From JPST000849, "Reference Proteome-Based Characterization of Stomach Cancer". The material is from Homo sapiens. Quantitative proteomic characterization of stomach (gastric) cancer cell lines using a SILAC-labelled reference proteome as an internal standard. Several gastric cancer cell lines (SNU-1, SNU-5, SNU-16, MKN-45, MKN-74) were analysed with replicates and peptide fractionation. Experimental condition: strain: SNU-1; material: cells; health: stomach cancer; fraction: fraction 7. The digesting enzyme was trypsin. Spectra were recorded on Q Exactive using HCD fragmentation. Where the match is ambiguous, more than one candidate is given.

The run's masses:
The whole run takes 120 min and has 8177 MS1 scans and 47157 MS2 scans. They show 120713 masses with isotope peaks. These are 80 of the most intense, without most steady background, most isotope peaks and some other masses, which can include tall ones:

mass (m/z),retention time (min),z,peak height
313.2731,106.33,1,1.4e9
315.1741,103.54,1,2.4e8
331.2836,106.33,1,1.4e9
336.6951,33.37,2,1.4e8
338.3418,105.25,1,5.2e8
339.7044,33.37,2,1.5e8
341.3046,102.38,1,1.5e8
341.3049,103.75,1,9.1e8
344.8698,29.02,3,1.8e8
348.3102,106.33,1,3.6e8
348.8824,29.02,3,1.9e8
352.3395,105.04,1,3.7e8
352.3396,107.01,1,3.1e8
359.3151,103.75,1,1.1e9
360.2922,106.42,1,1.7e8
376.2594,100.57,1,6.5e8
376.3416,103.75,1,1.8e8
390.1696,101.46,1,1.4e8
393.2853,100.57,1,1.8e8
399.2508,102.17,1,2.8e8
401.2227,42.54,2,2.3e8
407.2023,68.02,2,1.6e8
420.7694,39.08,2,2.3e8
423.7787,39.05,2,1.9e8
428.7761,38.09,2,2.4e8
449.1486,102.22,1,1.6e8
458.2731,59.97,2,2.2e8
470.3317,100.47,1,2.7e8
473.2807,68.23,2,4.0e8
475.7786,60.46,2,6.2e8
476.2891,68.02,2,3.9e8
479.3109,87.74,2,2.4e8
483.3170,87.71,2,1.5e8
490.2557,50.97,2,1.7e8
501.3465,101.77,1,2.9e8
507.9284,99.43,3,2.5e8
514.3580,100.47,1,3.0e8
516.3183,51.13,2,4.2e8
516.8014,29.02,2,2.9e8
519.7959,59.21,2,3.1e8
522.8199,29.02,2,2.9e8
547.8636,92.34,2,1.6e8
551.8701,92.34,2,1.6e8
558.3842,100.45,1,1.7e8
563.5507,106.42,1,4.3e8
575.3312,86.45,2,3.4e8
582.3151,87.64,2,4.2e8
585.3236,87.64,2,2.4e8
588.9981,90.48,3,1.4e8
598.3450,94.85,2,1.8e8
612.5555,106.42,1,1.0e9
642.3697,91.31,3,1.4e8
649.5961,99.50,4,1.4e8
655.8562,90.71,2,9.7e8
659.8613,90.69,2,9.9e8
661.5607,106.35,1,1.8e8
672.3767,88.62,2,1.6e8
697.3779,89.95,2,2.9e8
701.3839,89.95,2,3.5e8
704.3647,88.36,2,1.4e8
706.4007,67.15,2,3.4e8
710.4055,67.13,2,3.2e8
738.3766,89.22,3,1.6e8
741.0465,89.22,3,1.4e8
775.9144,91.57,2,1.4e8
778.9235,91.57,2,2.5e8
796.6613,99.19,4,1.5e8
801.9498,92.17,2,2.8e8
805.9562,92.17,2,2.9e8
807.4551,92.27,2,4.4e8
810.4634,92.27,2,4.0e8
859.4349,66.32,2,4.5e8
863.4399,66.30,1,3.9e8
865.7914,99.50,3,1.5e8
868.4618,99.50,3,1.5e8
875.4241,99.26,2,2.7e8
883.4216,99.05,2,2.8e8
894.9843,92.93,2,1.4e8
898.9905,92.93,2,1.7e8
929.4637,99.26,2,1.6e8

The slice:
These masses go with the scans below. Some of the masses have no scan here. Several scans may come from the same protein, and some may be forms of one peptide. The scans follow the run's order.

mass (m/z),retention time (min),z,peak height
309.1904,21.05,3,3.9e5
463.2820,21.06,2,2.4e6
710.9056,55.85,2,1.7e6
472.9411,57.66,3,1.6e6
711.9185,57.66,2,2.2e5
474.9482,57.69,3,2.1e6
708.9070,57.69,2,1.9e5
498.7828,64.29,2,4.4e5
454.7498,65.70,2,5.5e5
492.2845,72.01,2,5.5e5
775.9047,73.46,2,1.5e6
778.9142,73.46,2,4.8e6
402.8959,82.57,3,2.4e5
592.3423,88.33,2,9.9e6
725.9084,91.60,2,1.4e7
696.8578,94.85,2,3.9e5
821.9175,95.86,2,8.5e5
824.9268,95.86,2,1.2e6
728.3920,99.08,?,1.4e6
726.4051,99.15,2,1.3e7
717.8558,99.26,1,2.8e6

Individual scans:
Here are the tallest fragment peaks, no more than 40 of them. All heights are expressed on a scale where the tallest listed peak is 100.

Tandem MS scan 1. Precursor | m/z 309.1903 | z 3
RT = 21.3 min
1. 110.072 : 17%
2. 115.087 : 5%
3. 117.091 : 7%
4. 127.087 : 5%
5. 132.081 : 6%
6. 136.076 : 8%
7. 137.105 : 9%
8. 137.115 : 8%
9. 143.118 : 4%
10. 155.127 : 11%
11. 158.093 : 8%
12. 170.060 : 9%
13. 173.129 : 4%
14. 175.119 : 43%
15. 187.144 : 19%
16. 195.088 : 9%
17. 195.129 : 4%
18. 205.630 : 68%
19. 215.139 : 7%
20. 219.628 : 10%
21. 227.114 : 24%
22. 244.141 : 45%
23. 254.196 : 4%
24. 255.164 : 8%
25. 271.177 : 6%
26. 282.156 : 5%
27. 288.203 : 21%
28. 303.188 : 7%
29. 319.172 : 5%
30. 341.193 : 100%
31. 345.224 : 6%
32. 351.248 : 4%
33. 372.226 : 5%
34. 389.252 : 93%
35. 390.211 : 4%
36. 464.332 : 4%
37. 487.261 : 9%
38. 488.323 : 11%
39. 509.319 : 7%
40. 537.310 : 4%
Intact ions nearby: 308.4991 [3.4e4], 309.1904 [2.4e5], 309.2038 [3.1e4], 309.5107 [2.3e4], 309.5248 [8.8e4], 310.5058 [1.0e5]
Rank 1: SRPPVTLR
How sure: near certain, 99%
From: Poly(rC)-binding protein 1 (PCBP1, Q15365) (or a close relative)
Labelled peaks: 158.093 y1-NH3, 175.119 y1, 187.144 int TL-CO, 195.129 y3^2, 215.139 int TL, 219.628 b4^2, 227.114 b2-NH3, 244.141 b2, 271.177 y2-NH3, 288.203 y2, 303.188 precursor-H2O^3, 341.193 b3, 372.226 y3-NH3, 389.252 y3, 488.323 y4, 509.319 a5, 537.310 b5

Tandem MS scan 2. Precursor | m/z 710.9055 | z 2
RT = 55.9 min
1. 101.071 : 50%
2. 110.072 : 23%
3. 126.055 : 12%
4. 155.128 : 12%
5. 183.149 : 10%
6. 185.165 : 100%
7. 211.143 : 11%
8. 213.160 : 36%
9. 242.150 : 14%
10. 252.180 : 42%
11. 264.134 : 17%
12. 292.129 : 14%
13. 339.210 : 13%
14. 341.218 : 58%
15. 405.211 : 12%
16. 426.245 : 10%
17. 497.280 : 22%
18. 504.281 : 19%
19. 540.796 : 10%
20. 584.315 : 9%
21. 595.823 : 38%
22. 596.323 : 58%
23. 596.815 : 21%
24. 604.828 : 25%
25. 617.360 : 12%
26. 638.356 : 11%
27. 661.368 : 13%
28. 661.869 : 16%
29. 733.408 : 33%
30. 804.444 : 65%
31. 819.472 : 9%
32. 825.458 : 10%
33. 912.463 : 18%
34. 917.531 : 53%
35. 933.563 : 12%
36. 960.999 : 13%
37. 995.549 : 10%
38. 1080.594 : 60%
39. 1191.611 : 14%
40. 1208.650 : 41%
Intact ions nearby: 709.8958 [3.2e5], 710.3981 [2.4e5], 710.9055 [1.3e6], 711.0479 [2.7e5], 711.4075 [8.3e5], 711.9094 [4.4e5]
Rank 1: VIQYLAHVASSPK(+8.01)
How sure: near certain, 99%
From: Myosin-14 (MYH14, Q7Z406)
Labelled peaks: 101.071 immonium Q, 110.072 immonium H, 155.128 y1, 185.165 a2, 213.160 b2, 242.150 int IQ, 252.180 y2, 264.134 int QY-CO, 292.129 int QY, 339.210 y3, 341.218 b3, 405.211 int IQY, 426.245 y4, 497.280 y5, 504.281 b4, 540.796 y10^2, 595.823 y11-H2O^2, 596.323 y11-NH3^2, 604.828 y11^2, 617.360 b5, 661.368 y12^2, 661.869 y12^2 isotope, 733.408 y7, 804.444 y8, 825.458 b7, 917.531 y9, 995.549 b9, 1080.594 y10, 1191.611 y11-NH3, 1208.650 y11

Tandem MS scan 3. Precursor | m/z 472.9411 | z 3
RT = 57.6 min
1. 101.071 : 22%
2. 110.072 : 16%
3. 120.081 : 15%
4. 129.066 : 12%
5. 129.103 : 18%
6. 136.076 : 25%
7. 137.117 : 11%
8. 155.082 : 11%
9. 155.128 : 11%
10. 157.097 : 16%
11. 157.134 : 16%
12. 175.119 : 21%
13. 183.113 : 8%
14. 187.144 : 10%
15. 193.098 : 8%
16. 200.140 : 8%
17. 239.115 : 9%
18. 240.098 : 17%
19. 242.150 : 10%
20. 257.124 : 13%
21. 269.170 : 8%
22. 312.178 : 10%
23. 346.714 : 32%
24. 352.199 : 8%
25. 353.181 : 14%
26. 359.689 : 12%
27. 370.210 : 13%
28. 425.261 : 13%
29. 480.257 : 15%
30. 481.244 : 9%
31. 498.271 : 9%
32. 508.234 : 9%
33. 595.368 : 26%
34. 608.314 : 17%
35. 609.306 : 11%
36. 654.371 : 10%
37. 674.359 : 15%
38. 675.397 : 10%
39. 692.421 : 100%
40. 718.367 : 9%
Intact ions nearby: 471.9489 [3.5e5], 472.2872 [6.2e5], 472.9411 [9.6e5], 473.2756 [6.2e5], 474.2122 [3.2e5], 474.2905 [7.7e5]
Rank 1: QQLQQVPGLLHR
How sure: near certain, 99%
From: Tubulin--tyrosine ligase-like protein 12 (TTLL12, Q14166)
Labelled peaks: 101.071 a1, 110.072 immonium H, 155.082 int PG, 175.119 y1, 239.115 b2-H2O, 240.098 b2-NH3, 242.150 int QL, 257.124 b2, 312.178 y2, 346.714 y6^2, 352.199 b3-H2O, 353.181 b3-NH3, 370.210 b3, 425.261 y3, 480.257 b4-H2O, 481.244 b4-NH3, 498.271 b4, 595.368 y5, 608.314 b5-H2O, 609.306 b5-NH3, 675.397 y6-NH3, 692.421 y6

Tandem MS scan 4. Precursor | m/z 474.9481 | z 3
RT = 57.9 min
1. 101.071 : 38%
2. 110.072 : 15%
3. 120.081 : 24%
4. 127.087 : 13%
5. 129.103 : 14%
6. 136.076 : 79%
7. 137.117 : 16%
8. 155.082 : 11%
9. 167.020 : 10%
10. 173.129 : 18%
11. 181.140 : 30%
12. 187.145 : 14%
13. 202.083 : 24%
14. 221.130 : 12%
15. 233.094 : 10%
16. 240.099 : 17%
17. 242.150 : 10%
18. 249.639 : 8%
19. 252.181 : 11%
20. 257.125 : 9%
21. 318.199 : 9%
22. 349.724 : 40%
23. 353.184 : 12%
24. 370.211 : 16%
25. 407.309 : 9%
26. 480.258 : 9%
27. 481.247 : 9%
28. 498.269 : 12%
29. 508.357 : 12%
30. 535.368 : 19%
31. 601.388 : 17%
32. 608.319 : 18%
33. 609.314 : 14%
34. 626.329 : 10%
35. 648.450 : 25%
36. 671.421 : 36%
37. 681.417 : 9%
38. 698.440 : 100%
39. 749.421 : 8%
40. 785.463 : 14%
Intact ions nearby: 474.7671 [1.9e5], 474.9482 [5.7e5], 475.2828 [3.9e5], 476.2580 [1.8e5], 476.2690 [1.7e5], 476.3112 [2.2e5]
Relative to scan 3, this peptide measures about 6.02 Da heavier. Recurring here: scan 3's b2, b3 and b4. Moved by the same mass, divided by the ion's charge: that scan's y1 to 181.140, y2 to 318.199, y5 to 601.388, y6 to 698.440, y6^2 to 349.724.
Rank 1: QQLQQVPGLLHR(+6.02)
How sure: near certain, 99%
From: Tubulin--tyrosine ligase-like protein 12 (TTLL12, Q14166)
Labelled peaks: 101.071 a1, 110.072 immonium H, 127.087 int PG-CO, 155.082 int PG, 181.140 y1, 240.099 b2-NH3, 242.150 int QL, 257.125 b2, 318.199 y2, 349.724 y6^2, 353.184 b3-NH3, 370.211 b3, 480.258 b4-H2O, 481.247 b4-NH3, 498.269 b4, 601.388 y5, 608.319 b5-H2O, 626.329 b5, 681.417 y6-NH3, 698.440 y6

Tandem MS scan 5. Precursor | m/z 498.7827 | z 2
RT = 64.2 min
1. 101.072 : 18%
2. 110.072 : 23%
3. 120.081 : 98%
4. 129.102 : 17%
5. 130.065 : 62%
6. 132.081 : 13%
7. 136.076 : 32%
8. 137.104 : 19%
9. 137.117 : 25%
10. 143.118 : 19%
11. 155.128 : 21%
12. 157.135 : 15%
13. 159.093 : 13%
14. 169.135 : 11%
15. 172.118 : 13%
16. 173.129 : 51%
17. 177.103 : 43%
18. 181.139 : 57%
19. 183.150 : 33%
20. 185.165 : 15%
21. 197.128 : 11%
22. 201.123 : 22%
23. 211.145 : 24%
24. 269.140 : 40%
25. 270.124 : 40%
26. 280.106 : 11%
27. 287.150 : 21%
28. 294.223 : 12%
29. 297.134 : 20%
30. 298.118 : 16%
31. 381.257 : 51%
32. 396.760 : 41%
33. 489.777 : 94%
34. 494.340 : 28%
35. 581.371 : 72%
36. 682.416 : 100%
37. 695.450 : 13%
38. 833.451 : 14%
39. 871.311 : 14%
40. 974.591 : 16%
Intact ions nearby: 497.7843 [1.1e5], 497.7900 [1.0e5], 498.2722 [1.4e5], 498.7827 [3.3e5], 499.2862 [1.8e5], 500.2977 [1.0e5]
Rank 1: QWTSLSLR(+6.02)
How sure: near certain, 99%
From: LIM domain and actin-binding protein 1 (LIMA1, Q9UHB6)
Labelled peaks: 101.072 a1, 159.093 immonium W, 181.139 y1, 287.150 a2, 294.223 y2, 297.134 b2-H2O, 298.118 b2-NH3, 381.257 y3, 489.777 precursor-H2O^2, 494.340 y4, 581.371 y5, 682.416 y6

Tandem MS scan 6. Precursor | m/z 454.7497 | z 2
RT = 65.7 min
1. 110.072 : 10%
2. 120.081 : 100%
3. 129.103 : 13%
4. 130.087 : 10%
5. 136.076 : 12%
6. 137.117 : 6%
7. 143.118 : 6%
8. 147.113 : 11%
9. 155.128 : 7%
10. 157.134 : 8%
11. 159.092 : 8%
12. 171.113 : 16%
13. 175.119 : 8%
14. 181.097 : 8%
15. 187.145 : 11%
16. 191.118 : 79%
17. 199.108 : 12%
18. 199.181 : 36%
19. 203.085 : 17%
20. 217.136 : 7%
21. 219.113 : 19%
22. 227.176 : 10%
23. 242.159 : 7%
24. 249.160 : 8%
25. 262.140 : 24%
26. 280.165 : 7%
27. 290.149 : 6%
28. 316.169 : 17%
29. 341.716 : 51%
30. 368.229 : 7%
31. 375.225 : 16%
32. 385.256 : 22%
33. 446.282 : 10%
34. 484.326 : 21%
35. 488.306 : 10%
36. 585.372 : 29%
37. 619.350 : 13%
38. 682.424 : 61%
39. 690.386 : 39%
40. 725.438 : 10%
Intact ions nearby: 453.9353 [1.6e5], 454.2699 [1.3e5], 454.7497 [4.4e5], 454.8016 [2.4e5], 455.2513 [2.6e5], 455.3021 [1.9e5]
Rank 1: AFAMIIDK
How sure: near certain, 99%
From: Poly(rC)-binding protein 1 (PCBP1, Q15365) (or a close relative)
Labelled peaks: 120.081 immonium F, 129.103 y1-H2O, 130.087 y1-NH3, 147.113 y1, 191.118 a2, 199.181 int II-CO, 203.085 int AM, 219.113 b2, 227.176 int II, 262.140 y2, 290.149 b3, 316.169 int AMI, 375.225 y3, 488.306 y4, 619.350 y5, 690.386 y6

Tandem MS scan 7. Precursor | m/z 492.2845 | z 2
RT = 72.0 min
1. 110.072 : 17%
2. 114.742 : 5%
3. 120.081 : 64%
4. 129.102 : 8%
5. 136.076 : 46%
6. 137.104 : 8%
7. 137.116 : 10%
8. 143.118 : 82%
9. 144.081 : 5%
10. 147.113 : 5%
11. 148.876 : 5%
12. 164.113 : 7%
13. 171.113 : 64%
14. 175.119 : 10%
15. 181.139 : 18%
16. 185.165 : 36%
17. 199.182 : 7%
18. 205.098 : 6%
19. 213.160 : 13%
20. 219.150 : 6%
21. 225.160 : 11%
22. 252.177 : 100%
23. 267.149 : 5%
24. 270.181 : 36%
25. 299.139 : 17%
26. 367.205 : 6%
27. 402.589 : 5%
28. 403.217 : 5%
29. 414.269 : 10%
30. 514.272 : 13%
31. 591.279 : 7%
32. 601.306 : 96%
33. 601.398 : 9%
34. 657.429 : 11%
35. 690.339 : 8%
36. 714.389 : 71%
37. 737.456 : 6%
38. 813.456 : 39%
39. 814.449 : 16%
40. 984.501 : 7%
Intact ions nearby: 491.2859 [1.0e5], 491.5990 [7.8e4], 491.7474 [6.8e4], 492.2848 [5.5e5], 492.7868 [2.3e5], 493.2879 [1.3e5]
Rank 1: GIVISFDAR(+6.02)
How sure: near certain, 99%
From: Phosphopentomutase (PGM2, Q96G03)
Labelled peaks: 120.081 immonium F, 143.118 a2, 164.113 y1-NH3, 171.113 b2, 181.139 y1, 185.165 int IV-CO, 213.160 int IV, 252.177 y2, 270.181 b3, 367.205 y3, 514.272 y4, 601.306 y5, 714.389 y6, 813.456 y7

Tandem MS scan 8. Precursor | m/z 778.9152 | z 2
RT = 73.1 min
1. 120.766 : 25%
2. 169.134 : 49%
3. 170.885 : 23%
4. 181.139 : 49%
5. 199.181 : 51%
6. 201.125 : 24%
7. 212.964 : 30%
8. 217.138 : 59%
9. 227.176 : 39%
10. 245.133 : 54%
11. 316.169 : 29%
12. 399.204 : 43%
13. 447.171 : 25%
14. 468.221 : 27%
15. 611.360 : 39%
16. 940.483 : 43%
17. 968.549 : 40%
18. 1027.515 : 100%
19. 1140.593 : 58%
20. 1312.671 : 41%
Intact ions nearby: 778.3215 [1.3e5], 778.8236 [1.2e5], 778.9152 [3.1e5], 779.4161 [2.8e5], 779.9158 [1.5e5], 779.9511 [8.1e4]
Rank 1: LMATLSNTNPSFVR(+6.02)
How sure: near certain, 99%
From: Myosin-14 (MYH14, Q7Z406)
Labelled peaks: 181.139 y1, 217.138 a2, 245.133 b2, 316.169 b3, 399.204 b4-H2O, 611.360 y5, 940.483 y8, 1027.515 y9, 1140.593 y10, 1312.671 y12

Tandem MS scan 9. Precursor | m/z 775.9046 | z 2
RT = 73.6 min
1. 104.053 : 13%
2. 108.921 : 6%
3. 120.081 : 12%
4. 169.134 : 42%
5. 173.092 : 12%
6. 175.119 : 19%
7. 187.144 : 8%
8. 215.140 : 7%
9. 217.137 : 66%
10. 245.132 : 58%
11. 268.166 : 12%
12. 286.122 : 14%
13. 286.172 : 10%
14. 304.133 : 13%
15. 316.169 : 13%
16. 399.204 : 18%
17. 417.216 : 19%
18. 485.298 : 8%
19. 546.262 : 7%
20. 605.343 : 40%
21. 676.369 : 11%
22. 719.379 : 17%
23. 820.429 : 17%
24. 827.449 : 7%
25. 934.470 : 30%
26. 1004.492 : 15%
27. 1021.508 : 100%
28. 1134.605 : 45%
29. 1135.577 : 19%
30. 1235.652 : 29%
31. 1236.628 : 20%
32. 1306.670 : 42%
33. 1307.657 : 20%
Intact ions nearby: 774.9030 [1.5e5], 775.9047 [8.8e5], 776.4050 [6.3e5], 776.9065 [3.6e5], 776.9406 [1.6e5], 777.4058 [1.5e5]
Against scan 8, the neutral mass is about 6.02 Da lighter. Recurring here: scan 8's b2 and b3. Shifted by that mass: scan 8's y1 to 175.119, y5 to 605.343, y8 to 934.470, y9 to 1021.508, y12 to 1306.670.
Rank 1: LMATLSNTNPSFVR
How sure: near certain, 99%
From: Myosin-14 (MYH14, Q7Z406)
Labelled peaks: 104.053 immonium M, 120.081 immonium F, 173.092 int AT, 175.119 y1, 187.144 int TL-CO, 215.140 int TL, 217.137 a2, 245.132 b2, 286.122 int MAT-H2O, 304.133 int MAT, 316.169 b3, 399.204 b4-H2O, 417.216 b4, 605.343 y5, 719.379 y6, 820.429 y7, 934.470 y8, 1004.492 y9-NH3, 1021.508 y9, 1134.605 y10, 1235.652 y11, 1306.670 y12

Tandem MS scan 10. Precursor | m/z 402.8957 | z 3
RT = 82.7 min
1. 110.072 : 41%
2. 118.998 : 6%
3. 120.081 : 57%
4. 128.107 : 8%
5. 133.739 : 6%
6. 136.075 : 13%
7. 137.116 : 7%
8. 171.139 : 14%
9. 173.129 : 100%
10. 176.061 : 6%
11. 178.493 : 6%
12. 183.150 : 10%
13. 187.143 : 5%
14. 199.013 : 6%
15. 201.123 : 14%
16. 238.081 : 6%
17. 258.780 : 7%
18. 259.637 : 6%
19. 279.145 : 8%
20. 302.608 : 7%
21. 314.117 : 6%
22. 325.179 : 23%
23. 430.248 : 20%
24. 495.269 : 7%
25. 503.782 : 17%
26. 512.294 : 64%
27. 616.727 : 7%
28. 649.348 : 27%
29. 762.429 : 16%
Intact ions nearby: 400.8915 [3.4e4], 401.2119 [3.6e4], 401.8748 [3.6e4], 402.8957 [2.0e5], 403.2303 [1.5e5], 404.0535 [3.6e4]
Rank 1: SIFPIHPSFR(+6.02)
How sure: near certain, 99%
From: von Willebrand factor A domain-containing protein 8 (VWA8, A3KMH1)
Labelled peaks: 110.072 immonium H, 120.081 immonium F, 173.129 a2, 201.123 b2, 325.179 y5^2, 430.248 y7^2, 495.269 y4-NH3, 503.782 y8^2, 512.294 y4, 649.348 y5, 762.429 y6

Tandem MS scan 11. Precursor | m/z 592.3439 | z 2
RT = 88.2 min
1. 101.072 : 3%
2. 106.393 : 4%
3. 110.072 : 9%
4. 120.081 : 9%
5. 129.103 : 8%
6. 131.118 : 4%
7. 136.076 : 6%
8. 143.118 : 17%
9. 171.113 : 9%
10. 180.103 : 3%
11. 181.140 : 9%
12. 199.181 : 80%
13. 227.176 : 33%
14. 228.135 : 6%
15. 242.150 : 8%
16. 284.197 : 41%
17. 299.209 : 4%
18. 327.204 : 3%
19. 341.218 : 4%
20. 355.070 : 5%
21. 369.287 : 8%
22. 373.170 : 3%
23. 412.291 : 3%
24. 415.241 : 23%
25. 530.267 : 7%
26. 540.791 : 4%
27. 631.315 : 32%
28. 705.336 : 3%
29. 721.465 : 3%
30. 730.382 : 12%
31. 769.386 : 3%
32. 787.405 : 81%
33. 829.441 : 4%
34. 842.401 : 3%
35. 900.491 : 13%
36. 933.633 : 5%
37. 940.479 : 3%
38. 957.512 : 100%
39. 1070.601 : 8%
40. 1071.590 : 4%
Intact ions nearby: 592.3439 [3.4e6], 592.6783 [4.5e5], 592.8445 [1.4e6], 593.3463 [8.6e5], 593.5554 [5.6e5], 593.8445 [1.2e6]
Rank 1: LLGLGVTDFSR(+6.02)
How sure: near certain, 99%
From: Myosin-14 (MYH14, Q7Z406)
Labelled peaks: 120.081 immonium F, 143.118 int LG-CO, 171.113 int LG, 181.140 y1, 199.181 a2, 227.176 b2, 228.135 int GLG, 284.197 b3, 327.204 int GLGV, 341.218 int LGLG, 373.170 int GVTD, 415.241 y3, 530.267 y4, 631.315 y5, 730.382 y6, 787.405 y7, 900.491 y8, 940.479 y9-NH3, 957.512 y9, 1070.601 y10

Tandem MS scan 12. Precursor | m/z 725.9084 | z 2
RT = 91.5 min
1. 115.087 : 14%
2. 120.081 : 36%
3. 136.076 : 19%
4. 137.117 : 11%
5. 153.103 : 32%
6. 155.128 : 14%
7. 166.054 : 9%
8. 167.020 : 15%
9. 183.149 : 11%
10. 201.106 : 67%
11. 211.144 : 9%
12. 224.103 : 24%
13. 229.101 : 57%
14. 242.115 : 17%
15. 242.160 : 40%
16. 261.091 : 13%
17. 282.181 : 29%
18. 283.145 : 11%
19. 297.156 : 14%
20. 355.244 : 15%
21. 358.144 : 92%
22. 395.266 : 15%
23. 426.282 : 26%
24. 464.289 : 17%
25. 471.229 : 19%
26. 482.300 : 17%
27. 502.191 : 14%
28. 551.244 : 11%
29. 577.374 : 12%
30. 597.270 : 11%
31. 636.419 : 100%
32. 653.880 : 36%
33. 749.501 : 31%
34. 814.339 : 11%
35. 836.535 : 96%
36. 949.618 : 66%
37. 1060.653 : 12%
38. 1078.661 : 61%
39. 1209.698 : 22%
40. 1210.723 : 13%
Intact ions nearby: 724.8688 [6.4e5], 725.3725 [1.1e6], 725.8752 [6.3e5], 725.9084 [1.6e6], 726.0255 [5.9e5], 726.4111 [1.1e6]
Rank 1: GSPMEISLPIALSK(+8.01)
How sure: near certain, 99%
From: Leukotriene A-4 hydrolase (LTA4H, P09960)
Labelled peaks: 137.117 y1-H2O, 155.128 y1, 183.149 int LP-CO, 201.106 int PM-CO, 211.144 int LP, 224.103 b3-H2O, 229.101 int PM, 242.115 b3, 242.160 y2, 261.091 int ME, 282.181 int PIA, 355.244 y3, 358.144 int PME, 395.266 int LPIA, 426.282 y4, 471.229 int PMEI, 482.300 int PIALS, 597.270 b6-H2O, 636.419 y6, 653.880 y12^2, 749.501 y7, 836.535 y8, 949.618 y9, 1060.653 y10-H2O, 1078.661 y10, 1209.698 y11

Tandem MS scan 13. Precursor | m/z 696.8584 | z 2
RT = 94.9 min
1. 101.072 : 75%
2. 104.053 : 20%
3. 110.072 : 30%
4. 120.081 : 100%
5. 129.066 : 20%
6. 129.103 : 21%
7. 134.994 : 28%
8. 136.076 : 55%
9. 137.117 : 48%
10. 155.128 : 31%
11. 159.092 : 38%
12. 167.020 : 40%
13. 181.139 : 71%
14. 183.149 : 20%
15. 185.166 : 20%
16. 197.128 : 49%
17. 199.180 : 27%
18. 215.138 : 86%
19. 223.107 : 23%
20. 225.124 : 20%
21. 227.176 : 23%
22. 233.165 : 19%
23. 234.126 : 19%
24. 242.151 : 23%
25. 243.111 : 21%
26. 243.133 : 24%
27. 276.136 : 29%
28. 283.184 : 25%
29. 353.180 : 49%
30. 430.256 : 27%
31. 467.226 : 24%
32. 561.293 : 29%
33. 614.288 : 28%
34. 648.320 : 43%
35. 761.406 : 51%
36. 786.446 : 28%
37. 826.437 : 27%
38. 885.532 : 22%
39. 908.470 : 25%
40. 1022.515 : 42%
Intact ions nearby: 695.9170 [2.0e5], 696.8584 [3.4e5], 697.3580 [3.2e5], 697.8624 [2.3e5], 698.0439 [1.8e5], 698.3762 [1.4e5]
Rank 1: ELQNFLSMFQK(+8.01)
How sure: near certain, 99%
From: WASH complex subunit 5 (WASHC5, Q12768)
Labelled peaks: 101.072 immonium Q, 104.053 immonium M, 120.081 immonium F, 137.117 y1-H2O, 155.128 y1, 215.138 a2, 225.124 b2-H2O, 242.151 int LQ, 243.133 b2, 283.184 y2, 353.180 b3-H2O, 430.256 y3, 467.226 b4-H2O, 561.293 y4, 614.288 b5-H2O, 648.320 y5, 761.406 y6, 908.470 y7, 1022.515 y8

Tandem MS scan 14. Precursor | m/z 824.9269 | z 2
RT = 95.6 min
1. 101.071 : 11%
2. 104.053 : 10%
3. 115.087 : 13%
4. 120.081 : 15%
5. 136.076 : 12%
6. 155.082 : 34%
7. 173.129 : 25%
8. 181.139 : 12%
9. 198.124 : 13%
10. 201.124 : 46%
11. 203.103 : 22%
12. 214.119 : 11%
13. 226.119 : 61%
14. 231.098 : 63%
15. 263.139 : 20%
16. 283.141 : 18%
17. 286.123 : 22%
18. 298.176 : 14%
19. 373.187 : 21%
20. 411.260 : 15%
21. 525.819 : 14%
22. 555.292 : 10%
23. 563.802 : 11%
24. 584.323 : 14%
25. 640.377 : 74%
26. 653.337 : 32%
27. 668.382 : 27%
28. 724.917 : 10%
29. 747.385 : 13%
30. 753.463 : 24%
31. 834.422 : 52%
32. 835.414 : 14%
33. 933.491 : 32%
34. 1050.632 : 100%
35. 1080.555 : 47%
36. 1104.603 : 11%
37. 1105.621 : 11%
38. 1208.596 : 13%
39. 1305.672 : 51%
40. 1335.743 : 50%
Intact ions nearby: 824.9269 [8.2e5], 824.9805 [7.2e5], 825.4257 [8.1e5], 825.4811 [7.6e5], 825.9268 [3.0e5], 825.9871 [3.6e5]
Rank 1: TELPQFVSYFQQR(+6.02)
How sure: near certain, 99%
From: Tubulin--tyrosine ligase-like protein 12 (TTLL12, Q14166)
Labelled peaks: 101.071 immonium Q, 120.081 immonium F, 136.076 immonium Y, 181.139 y1, 203.103 a2, 231.098 b2, 373.187 int PQF, 584.323 y4, 653.337 y10^2, 747.385 y5, 834.422 y6, 933.491 y7, 1080.555 y8, 1208.596 y9, 1305.672 y10

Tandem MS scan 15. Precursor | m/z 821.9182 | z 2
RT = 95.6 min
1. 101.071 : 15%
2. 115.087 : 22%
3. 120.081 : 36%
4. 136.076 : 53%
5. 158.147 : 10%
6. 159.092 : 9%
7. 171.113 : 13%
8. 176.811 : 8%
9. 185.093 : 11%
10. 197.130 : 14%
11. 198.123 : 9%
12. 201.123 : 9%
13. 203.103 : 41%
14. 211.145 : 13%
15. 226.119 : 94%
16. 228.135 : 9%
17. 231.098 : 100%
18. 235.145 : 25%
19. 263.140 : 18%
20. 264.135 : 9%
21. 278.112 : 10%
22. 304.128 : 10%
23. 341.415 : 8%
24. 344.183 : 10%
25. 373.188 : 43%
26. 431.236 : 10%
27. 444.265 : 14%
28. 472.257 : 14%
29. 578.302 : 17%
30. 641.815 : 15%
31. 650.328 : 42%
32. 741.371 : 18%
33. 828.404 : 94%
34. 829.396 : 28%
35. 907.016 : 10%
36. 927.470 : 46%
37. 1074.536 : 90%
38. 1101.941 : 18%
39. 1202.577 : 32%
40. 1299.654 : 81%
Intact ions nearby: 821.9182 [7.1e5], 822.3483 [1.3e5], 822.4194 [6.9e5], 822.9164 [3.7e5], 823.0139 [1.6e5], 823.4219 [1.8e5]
Relative to scan 14, this peptide measures about 6.02 Da lighter. Shared peaks include that scan's b2. Moved by the same mass: scan 14's y4 to 578.302, y5 to 741.371, y6 to 828.404, y7 to 927.470, y8 to 1074.536.
Rank 1: TELPQFVSYFQQR
How sure: near certain, 99%
From: Tubulin--tyrosine ligase-like protein 12 (TTLL12, Q14166)
Labelled peaks: 101.071 immonium Q, 120.081 immonium F, 136.076 immonium Y, 198.123 int PQ-CO, 203.103 a2, 211.145 int LP, 226.119 int PQ, 231.098 b2, 344.183 b3, 373.188 int PQF, 431.236 y3, 472.257 int PQFV, 578.302 y4, 641.815 y10-NH3^2, 650.328 y10^2, 741.371 y5, 828.404 y6, 927.470 y7, 1074.536 y8, 1299.654 y10

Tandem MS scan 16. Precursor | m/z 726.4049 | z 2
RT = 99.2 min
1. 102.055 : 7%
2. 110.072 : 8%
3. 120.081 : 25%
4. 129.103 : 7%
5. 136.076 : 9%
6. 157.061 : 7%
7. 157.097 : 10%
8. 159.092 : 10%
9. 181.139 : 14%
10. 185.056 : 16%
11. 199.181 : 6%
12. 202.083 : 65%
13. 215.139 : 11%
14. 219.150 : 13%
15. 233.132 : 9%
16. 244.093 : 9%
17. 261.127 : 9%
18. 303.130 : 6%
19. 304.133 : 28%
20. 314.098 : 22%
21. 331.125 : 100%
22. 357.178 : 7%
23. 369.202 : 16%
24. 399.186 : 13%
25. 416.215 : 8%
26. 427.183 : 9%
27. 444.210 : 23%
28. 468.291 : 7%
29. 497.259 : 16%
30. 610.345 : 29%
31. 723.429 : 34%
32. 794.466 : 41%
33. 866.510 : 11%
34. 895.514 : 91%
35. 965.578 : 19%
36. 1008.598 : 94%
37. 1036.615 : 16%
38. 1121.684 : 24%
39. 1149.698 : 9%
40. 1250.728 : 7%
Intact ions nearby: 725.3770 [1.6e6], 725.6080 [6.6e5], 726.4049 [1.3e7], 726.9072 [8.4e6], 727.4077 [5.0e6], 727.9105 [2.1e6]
Rank 1: SNEILTAIIQGMR(+6.02)
How sure: near certain, 99%
From: Importin subunit beta-1 (KPNB1, Q14974)
Labelled peaks: 102.055 immonium E, 181.139 y1, 185.056 b2-NH3, 202.083 b2, 215.139 int LT, 244.093 int NE, 303.130 a3, 314.098 b3-NH3, 331.125 b3, 357.178 int NEI, 369.202 y3, 416.215 a4, 427.183 b4-NH3, 444.210 b4, 497.259 y4, 610.345 y5, 723.429 y6, 794.466 y7, 895.514 y8, 1008.598 y9, 1121.684 y10, 1250.728 y11

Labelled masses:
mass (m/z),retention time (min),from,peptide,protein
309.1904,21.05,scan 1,SRPPVTLR,PCBP1 (or a close relative)
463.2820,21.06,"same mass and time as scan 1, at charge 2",SRPPVTLR,PCBP1 (or a close relative)
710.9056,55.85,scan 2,VIQYLAHVASSPK(+8.01),MYH14
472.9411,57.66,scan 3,QQLQQVPGLLHR,TTLL12
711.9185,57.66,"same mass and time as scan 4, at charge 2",QQLQQVPGLLHR(+6.02),TTLL12
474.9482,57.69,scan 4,QQLQQVPGLLHR(+6.02),TTLL12
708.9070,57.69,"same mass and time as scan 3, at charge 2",QQLQQVPGLLHR,TTLL12
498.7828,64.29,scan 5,QWTSLSLR(+6.02),LIMA1
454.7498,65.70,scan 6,AFAMIIDK,PCBP1 (or a close relative)
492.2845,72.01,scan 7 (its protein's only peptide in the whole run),GIVISFDAR(+6.02),PGM2 (rests on one peptide)
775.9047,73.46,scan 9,LMATLSNTNPSFVR,MYH14
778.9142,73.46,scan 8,LMATLSNTNPSFVR(+6.02),MYH14
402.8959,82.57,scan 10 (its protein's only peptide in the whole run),SIFPIHPSFR(+6.02),VWA8 (rests on one peptide)
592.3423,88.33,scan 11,LLGLGVTDFSR(+6.02),MYH14
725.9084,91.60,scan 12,GSPMEISLPIALSK(+8.01),LTA4H
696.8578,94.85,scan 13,ELQNFLSMFQK(+8.01),WASHC5
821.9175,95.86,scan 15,TELPQFVSYFQQR,TTLL12
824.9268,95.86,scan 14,TELPQFVSYFQQR(+6.02),TTLL12
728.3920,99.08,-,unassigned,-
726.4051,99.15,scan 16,SNEILTAIIQGMR(+6.02),KPNB1
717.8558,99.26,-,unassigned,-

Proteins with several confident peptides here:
- Scans 1 and 6: 2 peptides of Poly(rC)-binding protein 1 (PCBP1, Q15365). These scans cover residues 71-78 and 94-101 of its 356 residues. Each could also come from a close relative.
- Scans 2, 8, 9 and 11: 3 peptides of Myosin-14 (MYH14, Q7Z406). These scans cover residues 211-223, 403-413 and 681-694 of its 1995 residues.
- Scans 3, 4, 14 and 15: 2 peptides of Tubulin--tyrosine ligase-like protein 12 (TTLL12, Q14166). These scans cover residues 133-144 and 395-407 of its 644 residues.